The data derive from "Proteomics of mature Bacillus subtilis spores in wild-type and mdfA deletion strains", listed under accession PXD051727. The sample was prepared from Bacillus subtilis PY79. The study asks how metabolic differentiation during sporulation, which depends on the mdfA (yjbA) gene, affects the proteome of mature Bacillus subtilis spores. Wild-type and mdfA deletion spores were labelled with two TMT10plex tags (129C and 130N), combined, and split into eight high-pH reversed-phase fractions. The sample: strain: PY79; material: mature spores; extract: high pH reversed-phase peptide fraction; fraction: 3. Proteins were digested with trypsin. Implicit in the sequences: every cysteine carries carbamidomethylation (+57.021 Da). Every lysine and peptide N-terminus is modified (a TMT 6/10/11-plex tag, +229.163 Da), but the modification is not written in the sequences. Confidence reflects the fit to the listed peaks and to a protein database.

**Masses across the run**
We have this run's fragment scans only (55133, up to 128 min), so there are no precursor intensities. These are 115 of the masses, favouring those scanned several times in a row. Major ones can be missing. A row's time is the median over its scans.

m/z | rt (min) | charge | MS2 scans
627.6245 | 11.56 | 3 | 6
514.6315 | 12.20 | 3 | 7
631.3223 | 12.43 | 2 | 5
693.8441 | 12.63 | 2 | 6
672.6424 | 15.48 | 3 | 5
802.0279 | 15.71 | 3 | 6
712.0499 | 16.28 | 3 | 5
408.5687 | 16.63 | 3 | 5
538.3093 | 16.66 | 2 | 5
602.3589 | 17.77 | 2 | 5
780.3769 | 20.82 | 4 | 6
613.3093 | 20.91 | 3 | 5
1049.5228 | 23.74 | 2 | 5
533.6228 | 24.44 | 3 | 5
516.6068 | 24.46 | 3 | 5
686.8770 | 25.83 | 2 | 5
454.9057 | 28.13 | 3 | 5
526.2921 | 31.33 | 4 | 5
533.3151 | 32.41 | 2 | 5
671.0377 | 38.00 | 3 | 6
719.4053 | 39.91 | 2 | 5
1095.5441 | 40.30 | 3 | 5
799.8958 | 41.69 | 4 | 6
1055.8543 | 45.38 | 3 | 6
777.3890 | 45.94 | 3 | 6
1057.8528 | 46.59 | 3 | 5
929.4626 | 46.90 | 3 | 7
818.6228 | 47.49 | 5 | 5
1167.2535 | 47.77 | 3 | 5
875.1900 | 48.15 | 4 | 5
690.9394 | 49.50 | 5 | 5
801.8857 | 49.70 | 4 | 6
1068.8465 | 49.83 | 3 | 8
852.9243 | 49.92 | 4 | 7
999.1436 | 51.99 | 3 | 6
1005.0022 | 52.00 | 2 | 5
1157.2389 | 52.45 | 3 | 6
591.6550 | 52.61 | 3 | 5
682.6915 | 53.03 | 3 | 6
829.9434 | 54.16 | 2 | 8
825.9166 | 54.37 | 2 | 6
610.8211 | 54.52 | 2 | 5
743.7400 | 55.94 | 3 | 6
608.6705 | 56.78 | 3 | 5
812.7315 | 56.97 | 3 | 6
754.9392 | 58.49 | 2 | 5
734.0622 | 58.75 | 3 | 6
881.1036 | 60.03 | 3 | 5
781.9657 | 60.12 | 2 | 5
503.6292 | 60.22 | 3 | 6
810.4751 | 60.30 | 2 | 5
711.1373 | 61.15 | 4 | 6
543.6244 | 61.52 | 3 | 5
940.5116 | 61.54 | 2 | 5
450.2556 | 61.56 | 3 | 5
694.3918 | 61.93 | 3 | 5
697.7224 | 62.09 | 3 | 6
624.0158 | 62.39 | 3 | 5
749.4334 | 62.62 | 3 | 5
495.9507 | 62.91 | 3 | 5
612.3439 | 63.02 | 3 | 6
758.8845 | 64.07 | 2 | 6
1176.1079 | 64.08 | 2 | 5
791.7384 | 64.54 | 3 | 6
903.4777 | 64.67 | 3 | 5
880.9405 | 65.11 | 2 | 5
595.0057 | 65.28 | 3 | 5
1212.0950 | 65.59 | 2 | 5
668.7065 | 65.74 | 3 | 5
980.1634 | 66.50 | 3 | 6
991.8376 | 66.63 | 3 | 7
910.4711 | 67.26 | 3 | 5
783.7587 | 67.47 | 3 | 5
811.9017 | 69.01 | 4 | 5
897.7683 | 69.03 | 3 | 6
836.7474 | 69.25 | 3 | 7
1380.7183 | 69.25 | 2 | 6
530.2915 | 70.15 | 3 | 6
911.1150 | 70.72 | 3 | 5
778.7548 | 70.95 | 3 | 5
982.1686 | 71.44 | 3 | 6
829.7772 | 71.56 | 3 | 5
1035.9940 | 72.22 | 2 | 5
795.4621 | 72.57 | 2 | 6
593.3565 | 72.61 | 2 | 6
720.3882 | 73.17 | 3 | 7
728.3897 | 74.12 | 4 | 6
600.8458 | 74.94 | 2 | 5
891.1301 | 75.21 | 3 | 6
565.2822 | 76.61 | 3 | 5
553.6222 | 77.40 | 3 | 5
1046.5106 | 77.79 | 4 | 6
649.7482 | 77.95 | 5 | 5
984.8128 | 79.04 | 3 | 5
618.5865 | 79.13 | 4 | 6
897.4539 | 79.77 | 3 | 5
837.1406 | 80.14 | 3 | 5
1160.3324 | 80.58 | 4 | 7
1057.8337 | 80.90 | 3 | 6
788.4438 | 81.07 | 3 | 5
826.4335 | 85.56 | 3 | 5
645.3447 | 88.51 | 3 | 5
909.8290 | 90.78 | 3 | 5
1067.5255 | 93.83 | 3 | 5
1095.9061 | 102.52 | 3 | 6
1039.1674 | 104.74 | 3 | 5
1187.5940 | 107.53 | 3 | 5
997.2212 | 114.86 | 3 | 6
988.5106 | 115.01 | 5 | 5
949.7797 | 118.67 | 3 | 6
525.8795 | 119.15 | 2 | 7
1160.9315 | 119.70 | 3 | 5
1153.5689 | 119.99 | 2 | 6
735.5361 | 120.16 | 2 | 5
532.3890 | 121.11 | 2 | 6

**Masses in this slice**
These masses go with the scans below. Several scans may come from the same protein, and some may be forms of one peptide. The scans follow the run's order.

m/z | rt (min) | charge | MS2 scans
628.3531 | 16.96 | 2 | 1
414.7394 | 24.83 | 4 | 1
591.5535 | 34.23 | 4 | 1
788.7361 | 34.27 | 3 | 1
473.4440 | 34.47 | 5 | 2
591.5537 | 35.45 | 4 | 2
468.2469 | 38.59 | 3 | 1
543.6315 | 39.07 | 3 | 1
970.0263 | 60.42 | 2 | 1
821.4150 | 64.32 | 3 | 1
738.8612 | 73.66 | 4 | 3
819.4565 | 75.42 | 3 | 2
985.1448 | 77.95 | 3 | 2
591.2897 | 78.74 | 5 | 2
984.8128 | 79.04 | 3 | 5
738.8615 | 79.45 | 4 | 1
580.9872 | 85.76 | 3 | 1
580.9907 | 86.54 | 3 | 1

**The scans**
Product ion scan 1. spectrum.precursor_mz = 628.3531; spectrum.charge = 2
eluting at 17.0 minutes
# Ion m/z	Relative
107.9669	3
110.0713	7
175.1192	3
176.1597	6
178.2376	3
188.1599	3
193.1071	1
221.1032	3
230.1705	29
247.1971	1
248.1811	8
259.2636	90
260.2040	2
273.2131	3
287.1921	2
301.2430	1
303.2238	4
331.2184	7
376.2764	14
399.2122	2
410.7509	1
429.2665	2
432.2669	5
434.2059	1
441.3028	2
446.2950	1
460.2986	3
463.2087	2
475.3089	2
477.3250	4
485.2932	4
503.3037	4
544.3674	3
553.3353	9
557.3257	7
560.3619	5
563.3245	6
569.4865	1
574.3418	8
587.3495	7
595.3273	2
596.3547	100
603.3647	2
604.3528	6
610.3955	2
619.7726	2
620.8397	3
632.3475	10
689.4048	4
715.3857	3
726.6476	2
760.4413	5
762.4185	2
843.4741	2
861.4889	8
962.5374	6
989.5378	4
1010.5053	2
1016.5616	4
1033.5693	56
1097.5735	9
Matched peaks: {"parent-CH4SO^2+": 596.3547, "tag ion": 230.1705, "y1": 376.2764, "b4": 632.3475, "y6-CH4SO": 861.4889, "b1": 331.2184, "a4": 604.3528, "y3-CH4SO": 560.3619, "b2": 432.2669, "y5-CH4SO": 760.4413, "y4-CH4SO": 689.4048, "y2": 477.3250, "b3": 503.3037, "a1": 303.2238, "b3-H2O": 485.2932, "b5-CH4SO": 715.3857, "y2-NH3": 460.2986, "a3": 475.3089}
What it could be:
1. TTAEM[Oxidation]TK: strong, 90%

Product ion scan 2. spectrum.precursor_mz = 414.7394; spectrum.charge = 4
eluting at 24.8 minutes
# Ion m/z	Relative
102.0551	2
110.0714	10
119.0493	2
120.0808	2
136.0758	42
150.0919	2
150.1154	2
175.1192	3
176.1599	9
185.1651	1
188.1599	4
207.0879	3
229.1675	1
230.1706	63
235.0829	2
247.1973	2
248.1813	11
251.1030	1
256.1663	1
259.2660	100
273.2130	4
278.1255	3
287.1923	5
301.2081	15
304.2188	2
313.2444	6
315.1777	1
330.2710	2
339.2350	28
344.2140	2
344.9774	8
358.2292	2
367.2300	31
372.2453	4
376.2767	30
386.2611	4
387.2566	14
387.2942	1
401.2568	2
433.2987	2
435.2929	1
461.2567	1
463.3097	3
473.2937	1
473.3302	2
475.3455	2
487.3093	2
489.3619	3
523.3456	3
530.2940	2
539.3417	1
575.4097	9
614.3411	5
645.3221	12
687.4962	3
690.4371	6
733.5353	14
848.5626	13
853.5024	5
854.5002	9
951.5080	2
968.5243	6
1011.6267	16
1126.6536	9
Matched peaks: {"tag ion": 230.1706, "imm(Y)": 136.0758, "b1": 367.2300, "y1": 376.2767, "a1": 339.2350, "y4": 1011.6267, "y2": 733.5353, "y3": 848.5626, "b3": 645.3221, "imm(H)": 110.0714, "y5": 1126.6536, "b2": 530.2940}
What it could be:
1. HYDYDKK: very strong, 99%

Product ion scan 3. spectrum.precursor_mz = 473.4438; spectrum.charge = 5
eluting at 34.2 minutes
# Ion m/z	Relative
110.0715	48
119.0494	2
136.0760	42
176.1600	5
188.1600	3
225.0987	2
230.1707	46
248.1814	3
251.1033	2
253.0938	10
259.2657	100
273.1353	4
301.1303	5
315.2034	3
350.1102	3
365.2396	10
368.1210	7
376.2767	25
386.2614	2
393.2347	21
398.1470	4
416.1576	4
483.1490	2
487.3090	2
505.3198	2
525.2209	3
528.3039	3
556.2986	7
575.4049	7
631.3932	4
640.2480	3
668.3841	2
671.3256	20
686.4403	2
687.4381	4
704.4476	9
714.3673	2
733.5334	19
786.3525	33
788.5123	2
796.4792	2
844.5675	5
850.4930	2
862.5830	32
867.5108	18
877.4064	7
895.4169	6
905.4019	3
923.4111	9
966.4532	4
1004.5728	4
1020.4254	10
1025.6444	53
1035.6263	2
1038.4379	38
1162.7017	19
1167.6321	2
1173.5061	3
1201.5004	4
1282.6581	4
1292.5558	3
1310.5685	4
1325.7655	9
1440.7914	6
Matched peaks: {"y4": 1025.6444, "imm(H)": 110.0715, "tag ion": 230.1707, "imm(Y)": 136.0760, "b6": 1038.4379, "b4": 786.3525, "y3": 862.5830, "y1": 376.2767, "b1": 393.2347, "b3": 671.3256, "y2": 733.5334, "y5": 1162.7017, "b6-H2O": 1020.4254, "internal-DH": 253.0938, "a1": 365.2396, "b5": 923.4111, "y6": 1325.7655, "b2": 556.2986, "internal-DDH": 368.1210, "a5": 895.4169, "y7": 1440.7914, "internal-YH": 301.1303, "y3-H2O": 844.5675, "internal-YH-CO": 273.1353, "internal-HDY": 416.1576, "b7": 1201.5004, "b5-H2O": 905.4019, "a2": 528.3039, "a7": 1173.5061, "internal-DDHD": 483.1490, "internal-DH-CO": 225.0987, "internal-EK": 487.3090}
What it could be:
1. YYDDHDYHYEKK: very strong, 99%

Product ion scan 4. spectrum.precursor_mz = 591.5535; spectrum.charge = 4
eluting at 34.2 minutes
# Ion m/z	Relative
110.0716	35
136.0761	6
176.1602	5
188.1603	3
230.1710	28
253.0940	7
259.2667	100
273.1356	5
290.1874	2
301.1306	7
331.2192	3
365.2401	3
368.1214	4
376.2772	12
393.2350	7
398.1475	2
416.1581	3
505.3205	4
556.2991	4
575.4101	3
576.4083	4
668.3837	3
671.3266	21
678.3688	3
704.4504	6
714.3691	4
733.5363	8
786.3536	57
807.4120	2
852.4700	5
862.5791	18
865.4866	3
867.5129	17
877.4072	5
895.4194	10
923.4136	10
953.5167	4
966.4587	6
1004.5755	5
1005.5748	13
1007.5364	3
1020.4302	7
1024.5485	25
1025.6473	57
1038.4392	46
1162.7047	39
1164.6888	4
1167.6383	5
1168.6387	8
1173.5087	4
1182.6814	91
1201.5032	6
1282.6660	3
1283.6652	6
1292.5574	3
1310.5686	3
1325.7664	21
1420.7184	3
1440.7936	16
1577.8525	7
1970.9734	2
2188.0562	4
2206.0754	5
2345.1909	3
Same neutral mass as scan 3, at another charge and at about the same time. The peaks in common include that scan's b7, y1, y2, y3, y4, y5, y6 and y7.
Matched peaks: {"b4": 786.3536, "y4": 1025.6473, "b6": 1038.4392, "y5": 1162.7047, "imm(H)": 110.0716, "tag ion": 230.1710, "y6": 1325.7664, "b3": 671.3266, "y3": 862.5791, "y7": 1440.7936, "y1": 376.2772, "b5": 923.4136, "a5": 895.4194, "y2": 733.5363, "internal-DH": 253.0940, "internal-YH": 301.1306, "y8": 1577.8525, "b1": 393.2350, "b6-H2O": 1020.4302, "b7": 1201.5032, "imm(Y)": 136.0761, "internal-YH-CO": 273.1356, "b2": 556.2991, "a7": 1173.5087, "internal-DDH": 368.1214, "a1": 365.2401, "internal-HDY": 416.1581, "y11": 1970.9734}
What it could be:
1. YYDDHDYHYEKK: very strong, 99%

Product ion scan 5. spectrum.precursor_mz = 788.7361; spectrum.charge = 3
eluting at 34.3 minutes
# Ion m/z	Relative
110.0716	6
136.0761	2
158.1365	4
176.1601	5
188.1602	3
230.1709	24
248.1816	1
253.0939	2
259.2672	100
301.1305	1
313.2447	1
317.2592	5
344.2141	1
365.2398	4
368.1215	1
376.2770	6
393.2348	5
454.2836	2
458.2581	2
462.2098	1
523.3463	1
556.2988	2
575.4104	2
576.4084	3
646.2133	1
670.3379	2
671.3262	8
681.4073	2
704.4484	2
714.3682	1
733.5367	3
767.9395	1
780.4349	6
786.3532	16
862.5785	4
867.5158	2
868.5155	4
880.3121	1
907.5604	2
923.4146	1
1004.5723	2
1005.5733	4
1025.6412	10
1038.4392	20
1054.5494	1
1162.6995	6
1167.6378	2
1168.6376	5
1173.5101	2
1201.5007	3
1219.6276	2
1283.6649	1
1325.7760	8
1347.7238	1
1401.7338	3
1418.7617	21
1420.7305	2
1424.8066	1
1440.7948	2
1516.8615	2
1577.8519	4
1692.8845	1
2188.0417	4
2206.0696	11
Matched peaks: {"tag ion": 230.1709, "b6": 1038.4392, "b4": 786.3532, "y4": 1025.6412, "y6": 1325.7760, "b3": 671.3262, "imm(H)": 110.0716, "y1": 376.2770, "y5": 1162.6995, "b1": 393.2348, "y8": 1577.8519, "y3": 862.5785, "a1": 365.2398, "b7": 1201.5007, "y2": 733.5367, "a7": 1173.5101, "b2": 556.2988, "y7": 1440.7948, "imm(Y)": 136.0761, "b5^2+": 462.2098, "y9": 1692.8845, "b5": 923.4146, "internal-DDH": 368.1215}
What it could be:
1. YYDDHDYHYEKK as its M+1 isotope: very strong, 99%

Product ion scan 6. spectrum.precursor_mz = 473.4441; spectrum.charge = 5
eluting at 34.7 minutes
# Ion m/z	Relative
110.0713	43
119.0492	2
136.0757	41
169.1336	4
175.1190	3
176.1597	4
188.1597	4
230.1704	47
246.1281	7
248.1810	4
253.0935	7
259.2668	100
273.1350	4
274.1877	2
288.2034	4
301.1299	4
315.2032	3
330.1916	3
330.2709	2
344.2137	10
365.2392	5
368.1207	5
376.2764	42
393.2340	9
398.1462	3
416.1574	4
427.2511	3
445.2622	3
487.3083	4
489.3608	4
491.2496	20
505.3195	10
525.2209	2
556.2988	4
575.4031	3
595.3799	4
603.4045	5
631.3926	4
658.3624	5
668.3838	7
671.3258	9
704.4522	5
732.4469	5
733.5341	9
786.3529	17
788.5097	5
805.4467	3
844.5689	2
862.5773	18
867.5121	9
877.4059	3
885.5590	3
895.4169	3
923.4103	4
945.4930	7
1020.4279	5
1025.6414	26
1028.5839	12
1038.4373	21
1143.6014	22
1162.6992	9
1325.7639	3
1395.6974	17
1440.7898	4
Same neutral mass as scan 4, at another charge. Recurring here: scan 4's b6, y1, y2, y3, y4, y5, y6 and y7.
Matched peaks: {"tag ion": 230.1704, "imm(H)": 110.0713, "y1": 376.2764, "imm(Y)": 136.0757, "y4": 1025.6414, "b6": 1038.4373, "y3": 862.5773, "b4": 786.3529, "b1": 393.2340, "y5": 1162.6992, "b3": 671.3258, "y2": 733.5341, "internal-DH": 253.0935, "a1": 365.2392, "b6-H2O": 1020.4279, "internal-DDH": 368.1207, "internal-YH": 301.1299, "internal-YH-CO": 273.1350, "internal-EK": 487.3083, "y7": 1440.7898, "b5": 923.4103, "b2": 556.2988, "internal-HDY": 416.1574, "y6": 1325.7639, "a5": 895.4169, "y3-H2O": 844.5689}
What it could be:
1. YYDDHDYHYEKK: very strong, 99%

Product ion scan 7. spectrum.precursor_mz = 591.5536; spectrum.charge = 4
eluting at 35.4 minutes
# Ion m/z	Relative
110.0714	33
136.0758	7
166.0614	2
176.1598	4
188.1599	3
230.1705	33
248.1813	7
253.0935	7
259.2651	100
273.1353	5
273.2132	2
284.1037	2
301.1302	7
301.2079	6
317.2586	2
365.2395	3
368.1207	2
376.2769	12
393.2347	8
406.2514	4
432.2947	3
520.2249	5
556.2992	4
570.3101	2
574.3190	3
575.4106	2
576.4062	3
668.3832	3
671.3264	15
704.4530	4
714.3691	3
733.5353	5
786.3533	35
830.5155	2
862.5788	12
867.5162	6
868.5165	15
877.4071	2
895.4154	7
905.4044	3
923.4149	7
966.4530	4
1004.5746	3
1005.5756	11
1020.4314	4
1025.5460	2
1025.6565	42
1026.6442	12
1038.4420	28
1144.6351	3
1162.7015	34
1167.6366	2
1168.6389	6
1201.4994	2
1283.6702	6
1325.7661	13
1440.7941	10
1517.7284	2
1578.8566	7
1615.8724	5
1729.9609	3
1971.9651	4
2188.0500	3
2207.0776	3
Same precursor as scan 4. The peaks in common include scan 4's b6, b7, y1, y2, y3, y5, y6 and y7.
Matched peaks: {"b4": 786.3533, "y5": 1162.7015, "tag ion": 230.1705, "imm(H)": 110.0714, "b6": 1038.4420, "b3": 671.3264, "y6": 1325.7661, "y1": 376.2769, "y3": 862.5788, "y7": 1440.7941, "b1": 393.2347, "b5": 923.4149, "internal-YH": 301.1302, "imm(Y)": 136.0758, "internal-DH": 253.0935, "a5": 895.4154, "y2": 733.5353, "internal-YH-CO": 273.1353, "b6-H2O": 1020.4314, "b2": 556.2992, "a1": 365.2395, "b5-H2O": 905.4044, "b7": 1201.4994, "internal-DDH": 368.1207}
What it could be:
1. YYDDHDYHYEKK: very strong, 99%

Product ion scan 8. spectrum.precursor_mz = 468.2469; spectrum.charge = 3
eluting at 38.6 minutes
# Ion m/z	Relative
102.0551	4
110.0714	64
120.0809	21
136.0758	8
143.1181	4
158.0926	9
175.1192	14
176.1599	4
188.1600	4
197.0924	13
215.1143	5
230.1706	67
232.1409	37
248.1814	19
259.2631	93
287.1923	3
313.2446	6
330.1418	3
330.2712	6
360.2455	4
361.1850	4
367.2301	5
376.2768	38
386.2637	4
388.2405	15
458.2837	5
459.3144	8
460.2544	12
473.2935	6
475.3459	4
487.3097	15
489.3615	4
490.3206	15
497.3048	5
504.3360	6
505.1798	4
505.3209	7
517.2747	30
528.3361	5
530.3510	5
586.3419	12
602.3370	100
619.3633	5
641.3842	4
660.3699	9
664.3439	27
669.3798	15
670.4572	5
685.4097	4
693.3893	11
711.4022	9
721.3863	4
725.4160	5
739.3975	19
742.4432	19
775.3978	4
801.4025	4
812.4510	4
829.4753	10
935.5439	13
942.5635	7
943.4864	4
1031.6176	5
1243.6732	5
Matched peaks: {"b4": 602.3370, "tag ion": 230.1706, "imm(H)": 110.0714, "y2": 232.1409, "y5": 517.2747, "y6": 664.3439, "imm(F)": 120.0809, "b5": 739.3975, "b2": 388.2405, "b3": 487.3097, "y1": 175.1192, "y4": 460.2544, "a5": 711.4022, "y1-NH3": 158.0926, "a3": 459.3144, "y2-NH3": 215.1143, "a2": 360.2455, "b5-H2O": 721.3863, "y7": 801.4025, "b7": 943.4864, "y3-NH3": 330.1418, "b1": 287.1923}
What it could be:
1. GTVN[Deamidated]HFGLDGR: very strong, 99%

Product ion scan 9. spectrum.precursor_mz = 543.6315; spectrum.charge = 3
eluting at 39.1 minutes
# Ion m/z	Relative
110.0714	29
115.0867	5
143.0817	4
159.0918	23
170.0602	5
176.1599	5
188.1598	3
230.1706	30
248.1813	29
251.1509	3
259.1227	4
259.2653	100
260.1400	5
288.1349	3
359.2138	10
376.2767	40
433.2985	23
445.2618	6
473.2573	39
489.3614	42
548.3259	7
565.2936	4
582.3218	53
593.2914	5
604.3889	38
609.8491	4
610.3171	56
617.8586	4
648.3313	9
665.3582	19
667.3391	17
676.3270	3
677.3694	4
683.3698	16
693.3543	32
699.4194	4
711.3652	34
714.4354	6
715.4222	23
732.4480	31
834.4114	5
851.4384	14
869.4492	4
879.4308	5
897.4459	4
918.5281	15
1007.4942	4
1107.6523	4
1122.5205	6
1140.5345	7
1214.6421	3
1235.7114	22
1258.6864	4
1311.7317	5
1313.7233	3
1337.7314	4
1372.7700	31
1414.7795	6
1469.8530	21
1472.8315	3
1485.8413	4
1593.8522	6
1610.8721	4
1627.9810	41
Matched peaks: {"b3": 610.3171, "a3": 582.3218, "y2": 489.3614, "y1": 376.2767, "b2": 473.2573, "y3": 604.3889, "b4": 711.3652, "b4-H2O": 693.3543, "y4": 732.4480, "tag ion": 230.1706, "imm(H)": 110.0714, "y4-NH3": 715.4222, "imm(W)": 159.0918, "a4": 683.3698, "y5": 918.5281, "b1": 359.2138, "b7": 1140.5345, "y4-H2O": 714.4354, "a2": 445.2618, "b7-H2O": 1122.5205, "b5-H2O": 879.4308, "b3-NH3": 593.2914, "internal-TW-CO": 260.1400, "a5": 869.4492, "b6-H2O": 1007.4942, "b5": 897.4459, "internal-TW": 288.1349}
What it could be:
1. ENHTWQDIK: very strong, 99%

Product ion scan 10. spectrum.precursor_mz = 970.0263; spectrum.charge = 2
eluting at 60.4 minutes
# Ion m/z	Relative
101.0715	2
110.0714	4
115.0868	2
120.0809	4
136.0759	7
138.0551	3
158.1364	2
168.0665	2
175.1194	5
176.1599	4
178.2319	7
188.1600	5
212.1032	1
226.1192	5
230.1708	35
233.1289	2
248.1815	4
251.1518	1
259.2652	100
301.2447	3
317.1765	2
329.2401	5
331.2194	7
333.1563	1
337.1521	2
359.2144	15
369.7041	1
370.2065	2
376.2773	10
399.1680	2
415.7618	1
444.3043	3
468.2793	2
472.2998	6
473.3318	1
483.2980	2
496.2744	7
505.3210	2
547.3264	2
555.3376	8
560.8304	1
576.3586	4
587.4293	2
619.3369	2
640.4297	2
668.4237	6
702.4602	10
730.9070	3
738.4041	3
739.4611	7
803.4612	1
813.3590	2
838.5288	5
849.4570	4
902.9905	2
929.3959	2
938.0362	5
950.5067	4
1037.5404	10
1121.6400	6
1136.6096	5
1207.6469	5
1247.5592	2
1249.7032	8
Matched peaks: {"tag ion": 230.1708, "b1": 359.2144, "y8": 1037.5404, "y1": 376.2773, "b3-CH4SO": 555.3376, "a1": 331.2194, "b5-CH4SO": 739.4611, "b2": 472.2998, "b4-CH4SO": 668.4237, "y10": 1207.6469, "b6-CH4SO": 838.5288, "parent-CH4SO^2+": 938.0362, "y9": 1136.6096, "y3": 576.3586, "y7": 950.5067, "y6": 849.4570, "a2": 444.3043, "y2": 505.3210, "b3": 619.3369, "b5": 803.4612}
What it could be:
1. ELM[Oxidation]LAVSTGSEAEK: very strong, 99%

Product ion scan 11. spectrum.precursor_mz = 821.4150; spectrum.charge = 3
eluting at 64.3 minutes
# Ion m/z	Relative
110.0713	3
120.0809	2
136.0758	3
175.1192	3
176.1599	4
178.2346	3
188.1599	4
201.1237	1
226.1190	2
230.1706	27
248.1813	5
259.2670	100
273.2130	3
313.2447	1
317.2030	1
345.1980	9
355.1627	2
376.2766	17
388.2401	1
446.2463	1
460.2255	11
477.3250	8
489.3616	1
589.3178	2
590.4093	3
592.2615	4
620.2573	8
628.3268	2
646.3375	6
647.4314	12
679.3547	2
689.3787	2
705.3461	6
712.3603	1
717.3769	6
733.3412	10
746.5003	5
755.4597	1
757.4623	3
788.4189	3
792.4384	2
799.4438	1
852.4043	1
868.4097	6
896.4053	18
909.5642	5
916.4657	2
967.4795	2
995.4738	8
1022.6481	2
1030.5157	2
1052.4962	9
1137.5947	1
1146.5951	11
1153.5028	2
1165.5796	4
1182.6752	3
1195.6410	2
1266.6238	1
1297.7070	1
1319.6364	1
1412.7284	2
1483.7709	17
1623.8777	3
Matched peaks: {"tag ion": 230.1706, "y10": 1146.5951, "b7": 717.3769, "b6": 646.3375, "b8": 788.4189, "y1": 175.1192, "b10": 1030.5157, "y6": 679.3547, "b9": 916.4657, "imm(F)": 120.0809, "y7": 792.4384, "a7": 689.3787, "b6-H2O": 628.3268, "b5": 589.3178}
What it could be:
1. GSAGSGAAQNIGDPQEIFQAGTR as its M+1 isotope: strong, 90%

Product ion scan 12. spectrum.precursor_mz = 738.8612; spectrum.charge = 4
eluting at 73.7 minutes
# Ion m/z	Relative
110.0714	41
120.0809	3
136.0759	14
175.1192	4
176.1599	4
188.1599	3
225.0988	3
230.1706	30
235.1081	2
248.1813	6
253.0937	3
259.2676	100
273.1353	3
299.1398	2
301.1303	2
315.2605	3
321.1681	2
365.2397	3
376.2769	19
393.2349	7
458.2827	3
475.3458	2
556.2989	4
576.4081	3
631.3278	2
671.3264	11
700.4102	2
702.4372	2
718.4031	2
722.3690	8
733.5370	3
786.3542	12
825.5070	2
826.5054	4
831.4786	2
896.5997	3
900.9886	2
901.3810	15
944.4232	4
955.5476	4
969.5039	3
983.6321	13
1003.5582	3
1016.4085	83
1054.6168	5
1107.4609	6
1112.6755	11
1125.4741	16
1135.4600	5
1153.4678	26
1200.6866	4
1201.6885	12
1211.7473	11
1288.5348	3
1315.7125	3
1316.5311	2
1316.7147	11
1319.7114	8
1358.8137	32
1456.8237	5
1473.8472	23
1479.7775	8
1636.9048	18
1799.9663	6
Matched peaks: {"b6": 1016.4085, "imm(H)": 110.0714, "y7": 1358.8137, "tag ion": 230.1706, "b7": 1153.4678, "y8": 1473.8472, "y1": 376.2769, "y9": 1636.9048, "a7": 1125.4741, "b5": 901.3810, "imm(Y)": 136.0759, "y4": 983.6321, "b4": 786.3542, "y6": 1211.7473, "b3": 671.3264, "y5": 1112.6755, "b1": 393.2349, "y10": 1799.9663, "b7-H2O": 1135.4600, "y8-NH3": 1456.8237, "b2": 556.2989, "internal-DH": 253.0937, "a8": 1288.5348, "y3": 896.5997, "y2": 733.5370, "imm(F)": 120.0809, "a1": 365.2397, "internal-HY-CO": 273.1353, "internal-DH-CO": 225.0988, "b8": 1316.5311, "internal-HY": 301.1303}
What it could be:
1. YYDDDDHYYDFVESYKK: very strong, 99%

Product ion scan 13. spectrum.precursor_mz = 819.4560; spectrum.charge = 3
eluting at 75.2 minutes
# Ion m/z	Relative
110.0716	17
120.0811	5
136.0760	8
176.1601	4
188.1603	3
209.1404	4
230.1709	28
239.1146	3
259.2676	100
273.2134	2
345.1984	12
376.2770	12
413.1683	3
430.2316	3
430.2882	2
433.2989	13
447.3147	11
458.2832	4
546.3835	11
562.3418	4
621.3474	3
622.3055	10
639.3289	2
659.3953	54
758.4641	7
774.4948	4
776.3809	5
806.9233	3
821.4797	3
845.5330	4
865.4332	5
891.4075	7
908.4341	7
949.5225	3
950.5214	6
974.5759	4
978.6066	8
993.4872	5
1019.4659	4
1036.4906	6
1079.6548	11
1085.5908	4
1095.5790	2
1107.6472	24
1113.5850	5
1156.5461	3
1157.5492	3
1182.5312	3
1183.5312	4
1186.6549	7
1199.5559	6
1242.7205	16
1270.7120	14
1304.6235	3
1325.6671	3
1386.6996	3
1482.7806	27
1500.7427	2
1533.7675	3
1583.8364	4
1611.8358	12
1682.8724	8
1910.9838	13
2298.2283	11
Matched peaks: {"tag ion": 230.1709, "b8": 1482.7806, "b5": 1107.6472, "a6": 1242.7205, "b6": 1270.7120, "b12": 1910.9838, "b1": 345.1984, "y1": 376.2770, "b9": 1611.8358, "y3": 546.3835, "a5": 1079.6548, "y2": 447.3147, "imm(Y)": 136.0760, "b10": 1682.8724, "b4": 978.6066, "y9": 1186.6549, "b2": 458.2832, "y5": 774.4948, "y7": 974.5759, "a9": 1583.8364, "y6": 845.5330, "internal-PDEA": 413.1683, "b3": 621.3474, "a2": 430.2882}
What it could be:
1. DLYKEYPDEAIDVAK: very strong, 99%

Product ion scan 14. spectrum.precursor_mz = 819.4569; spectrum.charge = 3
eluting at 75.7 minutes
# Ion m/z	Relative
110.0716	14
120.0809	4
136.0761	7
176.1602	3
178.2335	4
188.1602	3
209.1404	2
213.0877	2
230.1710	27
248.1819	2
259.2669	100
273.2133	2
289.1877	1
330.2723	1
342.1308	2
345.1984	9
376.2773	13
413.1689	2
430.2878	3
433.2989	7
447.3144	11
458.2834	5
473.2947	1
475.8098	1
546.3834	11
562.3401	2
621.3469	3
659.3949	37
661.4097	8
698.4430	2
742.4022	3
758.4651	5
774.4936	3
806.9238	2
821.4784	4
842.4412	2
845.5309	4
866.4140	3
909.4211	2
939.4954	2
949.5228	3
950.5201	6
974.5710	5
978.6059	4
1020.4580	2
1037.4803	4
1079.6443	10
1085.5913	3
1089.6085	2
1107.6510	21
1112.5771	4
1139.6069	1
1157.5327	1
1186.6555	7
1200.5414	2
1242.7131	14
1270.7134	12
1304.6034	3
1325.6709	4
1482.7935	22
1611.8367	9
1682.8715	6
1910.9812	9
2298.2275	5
Same precursor as scan 13. Recurring here: that scan's b12, y1, y2, y3, y5, y6, y7 and y9.
Matched peaks: {"tag ion": 230.1710, "b8": 1482.7935, "b5": 1107.6510, "a6": 1242.7131, "y1": 376.2773, "b6": 1270.7134, "y2": 447.3144, "y3": 546.3834, "b12": 1910.9812, "b9": 1611.8367, "b1": 345.1984, "y4": 661.4097, "imm(Y)": 136.0761, "y9": 1186.6555, "b10": 1682.8715, "y7": 974.5710, "b2": 458.2834, "b4": 978.6059, "y6": 845.5309, "y5": 774.4936, "a2": 430.2878, "b3": 621.3469, "internal-PDEA": 413.1689, "internal-PDE": 342.1308, "y8": 1089.6085}
What it could be:
1. DLYKEYPDEAIDVAK: very strong, 99%

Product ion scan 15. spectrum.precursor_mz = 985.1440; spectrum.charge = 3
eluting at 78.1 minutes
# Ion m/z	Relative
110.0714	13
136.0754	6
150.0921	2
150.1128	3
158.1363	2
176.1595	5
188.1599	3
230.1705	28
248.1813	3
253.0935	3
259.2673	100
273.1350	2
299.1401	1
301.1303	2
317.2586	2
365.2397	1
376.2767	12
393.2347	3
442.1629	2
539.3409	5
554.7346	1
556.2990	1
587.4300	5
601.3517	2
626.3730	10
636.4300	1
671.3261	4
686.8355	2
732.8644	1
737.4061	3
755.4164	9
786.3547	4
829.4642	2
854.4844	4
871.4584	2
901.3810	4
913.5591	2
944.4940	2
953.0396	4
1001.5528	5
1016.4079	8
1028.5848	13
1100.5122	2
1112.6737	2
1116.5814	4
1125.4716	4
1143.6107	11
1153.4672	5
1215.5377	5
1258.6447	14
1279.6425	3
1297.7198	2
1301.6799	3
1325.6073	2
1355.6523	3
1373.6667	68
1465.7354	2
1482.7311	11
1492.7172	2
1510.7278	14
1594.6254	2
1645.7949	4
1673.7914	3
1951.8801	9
Matched peaks: {"b7": 1373.6667, "tag ion": 230.1705, "b8": 1510.7278, "b6": 1258.6447, "imm(H)": 110.0714, "b4": 1028.5848, "y1": 376.2767, "a8": 1482.7311, "b5": 1143.6107, "y3": 626.3730, "b11": 1951.8801, "y4": 755.4164, "imm(Y)": 136.0754, "y6": 1001.5528, "y2": 539.3409, "b1": 587.4300, "y5": 854.4844, "a9": 1645.7949, "y7": 1116.5814, "b7-H2O": 1355.6523, "y8": 1279.6425, "b9": 1673.7914, "y4-H2O": 737.4061, "internal-DH": 253.0935, "internal-HY-CO": 273.1350, "b8-H2O": 1492.7172, "internal-HY": 301.1303, "b3": 913.5591, "internal-YYD": 442.1629}
What it could be:
1. KYYDDDDHYYDFVESYK as its M+1 isotope: very strong, 99%

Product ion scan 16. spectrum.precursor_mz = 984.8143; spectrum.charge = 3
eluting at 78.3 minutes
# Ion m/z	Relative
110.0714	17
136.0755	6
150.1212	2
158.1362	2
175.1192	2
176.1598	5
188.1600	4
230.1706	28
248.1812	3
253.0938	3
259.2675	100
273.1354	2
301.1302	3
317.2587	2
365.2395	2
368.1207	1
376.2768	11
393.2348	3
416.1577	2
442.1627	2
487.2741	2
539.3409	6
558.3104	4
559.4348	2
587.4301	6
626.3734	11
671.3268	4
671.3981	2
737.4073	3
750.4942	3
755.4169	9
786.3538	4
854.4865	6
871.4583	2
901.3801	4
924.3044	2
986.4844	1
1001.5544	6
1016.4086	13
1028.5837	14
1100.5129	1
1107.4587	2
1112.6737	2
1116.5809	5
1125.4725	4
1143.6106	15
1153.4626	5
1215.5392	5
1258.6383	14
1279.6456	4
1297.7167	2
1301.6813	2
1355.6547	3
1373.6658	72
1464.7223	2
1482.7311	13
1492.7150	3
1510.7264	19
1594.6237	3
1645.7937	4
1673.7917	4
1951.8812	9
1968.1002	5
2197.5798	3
Matched peaks: {"b7": 1373.6658, "tag ion": 230.1706, "b8": 1510.7264, "imm(H)": 110.0714, "b5": 1143.6106, "b4": 1028.5837, "b6": 1258.6383, "a8": 1482.7311, "y1": 376.2768, "y3": 626.3734, "y4": 755.4169, "b11": 1951.8812, "y6": 1001.5544, "imm(Y)": 136.0755, "y2": 539.3409, "b1": 587.4301, "y5": 854.4865, "y7": 1116.5809, "a9": 1645.7937, "b9": 1673.7917, "y8": 1279.6456, "b8-H2O": 1492.7150, "internal-HY": 301.1302, "internal-DH": 253.0938, "b7-H2O": 1355.6547, "b2": 750.4942, "y4-H2O": 737.4073, "internal-HY-CO": 273.1354, "internal-YYD": 442.1627, "a1": 559.4348, "internal-DHY": 416.1577, "internal-DDH": 368.1207}
What it could be:
1. KYYDDDDHYYDFVESYK: very strong, 99%

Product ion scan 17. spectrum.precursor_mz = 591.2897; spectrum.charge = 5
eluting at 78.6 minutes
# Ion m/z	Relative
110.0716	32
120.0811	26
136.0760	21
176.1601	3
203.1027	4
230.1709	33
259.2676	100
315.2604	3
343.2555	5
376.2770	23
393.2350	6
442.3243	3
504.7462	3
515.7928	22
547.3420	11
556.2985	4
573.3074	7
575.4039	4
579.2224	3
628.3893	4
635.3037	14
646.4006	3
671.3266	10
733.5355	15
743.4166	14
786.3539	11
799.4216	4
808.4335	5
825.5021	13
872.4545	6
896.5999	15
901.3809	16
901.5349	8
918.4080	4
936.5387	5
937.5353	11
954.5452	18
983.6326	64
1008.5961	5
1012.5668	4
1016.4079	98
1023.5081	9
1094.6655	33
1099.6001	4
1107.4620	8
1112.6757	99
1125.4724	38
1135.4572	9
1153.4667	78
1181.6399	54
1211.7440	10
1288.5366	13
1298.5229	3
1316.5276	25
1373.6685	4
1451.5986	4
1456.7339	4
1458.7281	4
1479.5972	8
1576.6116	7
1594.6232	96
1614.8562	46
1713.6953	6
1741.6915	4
Same neutral mass as scan 12, in a different charge state, but 5 min later. The peaks in common include that scan's b7, b8, y1, y2, y3, y4, y5 and y6.
Matched peaks: {"y5": 1112.6757, "b6": 1016.4079, "b10": 1594.6232, "b7": 1153.4667, "y4": 983.6326, "a7": 1125.4724, "tag ion": 230.1709, "y5-H2O": 1094.6655, "imm(H)": 110.0716, "imm(F)": 120.0811, "b8": 1316.5276, "y1": 376.2770, "imm(Y)": 136.0760, "b5": 901.3809, "y2": 733.5355, "y3": 896.5999, "a8": 1288.5366, "b4": 786.3539, "b3": 671.3266, "y6": 1211.7440, "b7-H2O": 1135.4572, "b9": 1479.5972, "b10-H2O": 1576.6116, "b1": 393.2350, "a11": 1713.6953, "b2": 556.2985, "a9": 1451.5986, "b11": 1741.6915, "internal-DHYY": 579.2224, "b8-H2O": 1298.5229}
What it could be:
1. YYDDDDHYYDFVESYKK: very strong, 99%

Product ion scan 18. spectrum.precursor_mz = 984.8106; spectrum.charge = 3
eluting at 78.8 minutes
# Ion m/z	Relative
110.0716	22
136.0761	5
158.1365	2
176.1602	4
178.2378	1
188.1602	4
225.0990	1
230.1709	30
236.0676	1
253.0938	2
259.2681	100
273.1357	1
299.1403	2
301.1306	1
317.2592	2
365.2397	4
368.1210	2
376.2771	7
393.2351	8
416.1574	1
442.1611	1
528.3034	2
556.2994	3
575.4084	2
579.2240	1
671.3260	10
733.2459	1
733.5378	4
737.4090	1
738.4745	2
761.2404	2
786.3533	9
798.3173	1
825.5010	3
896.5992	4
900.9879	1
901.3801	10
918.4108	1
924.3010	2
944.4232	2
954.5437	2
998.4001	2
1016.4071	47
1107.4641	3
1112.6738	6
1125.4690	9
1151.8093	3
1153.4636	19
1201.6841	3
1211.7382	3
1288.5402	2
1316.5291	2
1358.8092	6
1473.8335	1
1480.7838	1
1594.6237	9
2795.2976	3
The same neutral mass as scan 17, at another charge and at about the same time. The peaks in common include that scan's b7, b8, b10, y1, y2, y3, y5 and y6.
Matched peaks: {"b6": 1016.4071, "tag ion": 230.1709, "imm(H)": 110.0716, "b7": 1153.4636, "b3": 671.3260, "b5": 901.3801, "a7": 1125.4690, "b10": 1594.6237, "b4": 786.3533, "b1": 393.2351, "y1": 376.2771, "y5": 1112.6738, "y7": 1358.8092, "imm(Y)": 136.0761, "a1": 365.2397, "y2": 733.5378, "y3": 896.5992, "y6": 1211.7382, "b2": 556.2994, "b8": 1316.5291, "internal-DDH": 368.1210, "internal-DH": 253.0938, "b6-H2O": 998.4001, "a2": 528.3034, "a8": 1288.5402, "internal-HY-CO": 273.1357, "y8": 1473.8335, "internal-DHY": 416.1574, "internal-DH-CO": 225.0990, "internal-YYD": 442.1611, "internal-DHYY": 579.2240, "internal-HY": 301.1306, "internal-ESYK": 737.4090}
What it could be:
1. YYDDDDHYYDFVESYKK: very strong, 99%

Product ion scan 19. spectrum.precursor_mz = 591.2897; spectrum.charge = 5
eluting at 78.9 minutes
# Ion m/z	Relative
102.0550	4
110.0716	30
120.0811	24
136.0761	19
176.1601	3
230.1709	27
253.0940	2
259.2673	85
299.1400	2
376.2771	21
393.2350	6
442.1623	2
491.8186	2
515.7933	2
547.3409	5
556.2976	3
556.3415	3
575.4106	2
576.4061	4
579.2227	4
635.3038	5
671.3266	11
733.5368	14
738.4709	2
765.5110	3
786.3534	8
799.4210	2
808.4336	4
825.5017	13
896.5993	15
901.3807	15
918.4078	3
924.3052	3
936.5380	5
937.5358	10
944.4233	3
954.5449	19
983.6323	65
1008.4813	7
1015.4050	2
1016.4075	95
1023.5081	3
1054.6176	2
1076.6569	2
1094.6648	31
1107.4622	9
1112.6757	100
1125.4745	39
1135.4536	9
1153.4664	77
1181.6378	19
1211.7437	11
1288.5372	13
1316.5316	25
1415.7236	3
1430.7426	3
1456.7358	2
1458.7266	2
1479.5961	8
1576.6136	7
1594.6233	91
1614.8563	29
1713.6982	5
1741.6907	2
Same precursor as scan 17 and at about the same time. The peaks in common include that scan's b10, b11, y1, y2, y3, y4, y5 and y6.
Matched peaks: {"y5": 1112.6757, "b6": 1016.4075, "b10": 1594.6233, "b7": 1153.4664, "y4": 983.6323, "a7": 1125.4745, "y5-H2O": 1094.6648, "imm(H)": 110.0716, "tag ion": 230.1709, "b8": 1316.5316, "imm(F)": 120.0811, "y1": 376.2771, "imm(Y)": 136.0761, "b5": 901.3807, "y3": 896.5993, "y2": 733.5368, "a8": 1288.5372, "b3": 671.3266, "y6": 1211.7437, "b7-H2O": 1135.4536, "b4": 786.3534, "b9": 1479.5961, "b10-H2O": 1576.6136, "b1": 393.2350, "a11": 1713.6982, "imm(E)": 102.0550, "internal-DHYY": 579.2227, "b2": 556.2976, "b11": 1741.6907, "internal-YYD": 442.1623, "internal-DH": 253.0940}
What it could be:
1. YYDDDDHYYDFVESYKK: very strong, 99%

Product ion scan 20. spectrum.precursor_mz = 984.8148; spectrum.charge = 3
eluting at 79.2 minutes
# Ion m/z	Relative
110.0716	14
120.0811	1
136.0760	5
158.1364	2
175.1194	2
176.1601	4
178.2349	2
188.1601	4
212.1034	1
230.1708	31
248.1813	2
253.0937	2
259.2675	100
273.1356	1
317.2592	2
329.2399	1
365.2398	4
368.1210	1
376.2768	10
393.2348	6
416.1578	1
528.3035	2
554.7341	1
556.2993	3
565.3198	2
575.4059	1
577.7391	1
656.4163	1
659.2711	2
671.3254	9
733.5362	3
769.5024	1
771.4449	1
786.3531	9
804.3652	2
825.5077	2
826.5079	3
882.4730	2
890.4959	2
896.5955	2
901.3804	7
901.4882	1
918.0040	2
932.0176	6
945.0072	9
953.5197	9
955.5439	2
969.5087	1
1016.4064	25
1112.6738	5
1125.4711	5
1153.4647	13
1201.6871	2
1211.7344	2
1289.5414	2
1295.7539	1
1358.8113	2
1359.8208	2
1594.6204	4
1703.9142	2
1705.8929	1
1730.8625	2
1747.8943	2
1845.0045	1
Same neutral mass as scan 12, in a different charge state, but 5 min later. Recurring here: that scan's b6, b7, y1, y2, y3, y5, y6 and y7.
Matched peaks: {"tag ion": 230.1708, "b6": 1016.4064, "imm(H)": 110.0716, "b7": 1153.4647, "y1": 376.2768, "b4": 786.3531, "b3": 671.3254, "b5": 901.3804, "b1": 393.2348, "a7": 1125.4711, "imm(Y)": 136.0760, "y5": 1112.6738, "b10": 1594.6204, "a1": 365.2398, "y2": 733.5362, "b2": 556.2993, "y7 isotope": 1359.8208, "y3": 896.5955, "y7": 1358.8113, "y6": 1211.7344, "a2": 528.3035, "internal-DHY": 416.1578, "internal-DDH": 368.1210, "imm(F)": 120.0811}
What it could be:
1. YYDDDDHYYDFVESYKK: very strong, 99%

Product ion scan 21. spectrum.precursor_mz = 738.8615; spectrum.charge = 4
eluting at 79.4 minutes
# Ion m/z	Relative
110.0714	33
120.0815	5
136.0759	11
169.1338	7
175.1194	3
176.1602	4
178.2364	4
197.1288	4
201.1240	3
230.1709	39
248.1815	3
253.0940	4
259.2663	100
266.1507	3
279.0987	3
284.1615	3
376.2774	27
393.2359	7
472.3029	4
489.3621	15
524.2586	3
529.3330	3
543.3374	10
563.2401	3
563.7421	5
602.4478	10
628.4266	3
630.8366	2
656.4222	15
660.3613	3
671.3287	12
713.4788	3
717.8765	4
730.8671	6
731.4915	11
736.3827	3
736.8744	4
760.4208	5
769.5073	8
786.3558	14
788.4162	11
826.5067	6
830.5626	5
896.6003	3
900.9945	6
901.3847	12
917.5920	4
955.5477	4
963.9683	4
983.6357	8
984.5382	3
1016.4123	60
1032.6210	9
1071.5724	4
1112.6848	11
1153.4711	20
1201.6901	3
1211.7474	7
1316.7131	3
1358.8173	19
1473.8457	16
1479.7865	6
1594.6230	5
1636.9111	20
Same precursor as scan 12, but 6 min later. Recurring here: that scan's y1, y3, y4, y5, y6, y7, y8 and y9.
Matched peaks: {"b6": 1016.4123, "tag ion": 230.1709, "imm(H)": 110.0714, "y1": 376.2774, "b7": 1153.4711, "y9": 1636.9111, "y7": 1358.8173, "y8": 1473.8457, "b4": 786.3558, "b5": 901.3847, "b3": 671.3287, "imm(Y)": 136.0759, "y5": 1112.6848, "y4": 983.6357, "y6": 1211.7474, "b1": 393.2359, "b10": 1594.6230, "imm(F)": 120.0815, "internal-DH": 253.0940, "y3": 896.6003, "internal-YD": 279.0987}
What it could be:
1. YYDDDDHYYDFVESYKK: very strong, 99%

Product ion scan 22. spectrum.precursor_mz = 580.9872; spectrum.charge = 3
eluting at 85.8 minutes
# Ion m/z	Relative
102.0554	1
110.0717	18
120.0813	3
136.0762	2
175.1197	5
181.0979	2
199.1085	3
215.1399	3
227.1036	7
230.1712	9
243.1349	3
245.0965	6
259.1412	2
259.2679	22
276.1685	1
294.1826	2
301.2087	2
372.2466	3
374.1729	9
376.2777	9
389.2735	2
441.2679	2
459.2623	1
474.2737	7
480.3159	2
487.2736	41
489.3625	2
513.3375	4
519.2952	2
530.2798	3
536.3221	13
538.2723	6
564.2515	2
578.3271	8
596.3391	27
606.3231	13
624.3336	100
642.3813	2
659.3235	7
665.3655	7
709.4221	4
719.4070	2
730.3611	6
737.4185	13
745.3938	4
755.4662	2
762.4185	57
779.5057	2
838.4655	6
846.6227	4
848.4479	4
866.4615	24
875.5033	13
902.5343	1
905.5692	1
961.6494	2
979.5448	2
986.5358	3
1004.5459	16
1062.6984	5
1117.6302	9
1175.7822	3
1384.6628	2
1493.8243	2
Matched peaks: {"b4": 624.3336, "y6": 762.4185, "b3": 487.2736, "a4": 596.3391, "b6": 866.4615, "imm(H)": 110.0717, "y8": 1004.5459, "y7": 875.5033, "y4": 536.3221, "b4-H2O": 606.3231, "b5": 737.4185, "tag ion": 230.1712, "y9": 1117.6302, "internal-PEF": 374.1729, "internal-PE": 227.1036, "y5": 665.3655, "a6": 838.4655, "y1": 175.1197, "y6-NH3": 745.3938, "b6-H2O": 848.4479, "a5": 709.4221, "b2": 372.2466, "y8-H2O": 986.5358, "internal-LE": 243.1349, "internal-LT": 215.1399, "internal-PE-CO": 199.1085, "imm(F)": 120.0813, "y2-NH3": 259.1412, "b1": 301.2087, "b5-H2O": 719.4070, "b7": 979.5448, "y4-NH3": 519.2952, "imm(E)": 102.0554, "y2": 276.1685}
What it could be:
1. AAN[Deamidated]HLEIPEFLTR: very strong, 99%

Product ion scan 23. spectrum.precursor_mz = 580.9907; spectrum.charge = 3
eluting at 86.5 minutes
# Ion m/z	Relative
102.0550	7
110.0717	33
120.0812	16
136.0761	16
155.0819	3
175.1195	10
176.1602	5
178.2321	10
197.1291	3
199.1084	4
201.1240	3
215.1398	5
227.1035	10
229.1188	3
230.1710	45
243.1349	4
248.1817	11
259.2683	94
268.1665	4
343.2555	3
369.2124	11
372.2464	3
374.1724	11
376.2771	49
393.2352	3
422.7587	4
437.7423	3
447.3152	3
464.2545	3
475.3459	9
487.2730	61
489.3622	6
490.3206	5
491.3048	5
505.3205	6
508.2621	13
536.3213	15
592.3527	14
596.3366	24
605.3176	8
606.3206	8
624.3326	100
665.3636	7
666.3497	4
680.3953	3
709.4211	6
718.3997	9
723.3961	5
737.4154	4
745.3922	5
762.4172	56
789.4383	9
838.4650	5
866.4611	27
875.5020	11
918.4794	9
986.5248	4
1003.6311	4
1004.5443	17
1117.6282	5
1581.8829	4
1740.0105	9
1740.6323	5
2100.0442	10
Same precursor as scan 22. Shared peaks include that scan's b6, y1, y4, y5, y6, y7, y8 and y9.
Matched peaks: {"b4": 624.3326, "b3": 487.2730, "y6": 762.4172, "tag ion": 230.1710, "imm(H)": 110.0717, "b6": 866.4611, "a4": 596.3366, "y8": 1004.5443, "imm(F)": 120.0812, "y4": 536.3213, "internal-PEF": 374.1724, "y7": 875.5020, "b5^2+": 369.2124, "y1": 175.1195, "internal-PE": 227.1035, "b4-H2O": 606.3206, "imm(E)": 102.0550, "y5": 665.3636, "a5": 709.4211, "y6-NH3": 745.3922, "y9": 1117.6282, "internal-LT": 215.1398, "a6": 838.4650, "internal-LE": 243.1349, "internal-PE-CO": 199.1084, "b5": 737.4154, "y8-H2O": 986.5248, "internal-LT-H2O": 197.1291, "b2": 372.2464}
What it could be:
1. AAN[Deamidated]HLEIPEFLTR: very strong, 99%

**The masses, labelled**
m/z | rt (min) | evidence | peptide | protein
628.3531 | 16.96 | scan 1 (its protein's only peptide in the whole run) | TTAEM[Oxidation]TK | bmr3 (rests on one peptide)
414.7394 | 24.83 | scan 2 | HYDYDKK | ynzH
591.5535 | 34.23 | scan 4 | YYDDHDYHYEKK | ynzH
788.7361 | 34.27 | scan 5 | YYDDHDYHYEKK as its M+1 isotope | ynzH
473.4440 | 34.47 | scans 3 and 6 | YYDDHDYHYEKK | ynzH
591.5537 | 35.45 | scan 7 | YYDDHDYHYEKK | ynzH
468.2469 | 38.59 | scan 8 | GTVN[Deamidated]HFGLDGR | kbl
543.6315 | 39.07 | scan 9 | ENHTWQDIK | kbl
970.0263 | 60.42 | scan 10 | ELM[Oxidation]LAVSTGSEAEK | ywrO
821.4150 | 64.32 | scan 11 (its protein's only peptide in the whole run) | GSAGSGAAQNIGDPQEIFQAGTR as its M+1 isotope | bmr3 (rests on one peptide)
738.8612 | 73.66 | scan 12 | YYDDDDHYYDFVESYKK | ynzH
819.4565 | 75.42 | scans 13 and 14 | DLYKEYPDEAIDVAK | ywrO
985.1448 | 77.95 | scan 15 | KYYDDDDHYYDFVESYK as its M+1 isotope | ynzH
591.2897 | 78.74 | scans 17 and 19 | YYDDDDHYYDFVESYKK | ynzH
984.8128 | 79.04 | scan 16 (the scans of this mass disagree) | KYYDDDDHYYDFVESYK | ynzH
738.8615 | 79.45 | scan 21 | YYDDDDHYYDFVESYKK | ynzH
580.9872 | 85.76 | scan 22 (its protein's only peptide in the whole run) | AAN[Deamidated]HLEIPEFLTR | ykrK (rests on one peptide)
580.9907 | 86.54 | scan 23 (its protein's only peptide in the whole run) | AAN[Deamidated]HLEIPEFLTR | ykrK (rests on one peptide)

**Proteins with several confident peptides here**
- Scans 1 and 11: 2 peptides of Multidrug resistance protein 3 (bmr3, P96712). These scans cover residues 434-456 and 503-509 of its 512 residues.
- Scans 2, 3, 4, 5, 6, 7, 12, 15, 16, 17, 18, 19, 20 and 21: 4 peptides of Uncharacterized protein YnzH (ynzH, O31802). These scans cover residues 42-48 and 56-84 of its 86 residues.
- Scans 8 and 9: 2 peptides of 8-amino-7-oxononanoate synthase 1 (kbl, O31777). These scans cover residues 17-25 and 220-230 of its 392 residues.
- Scans 10, 13 and 14: 2 peptides of General stress protein 14 (ywrO, P80871). These scans cover residues 35-49 and 100-113 of its 175 residues.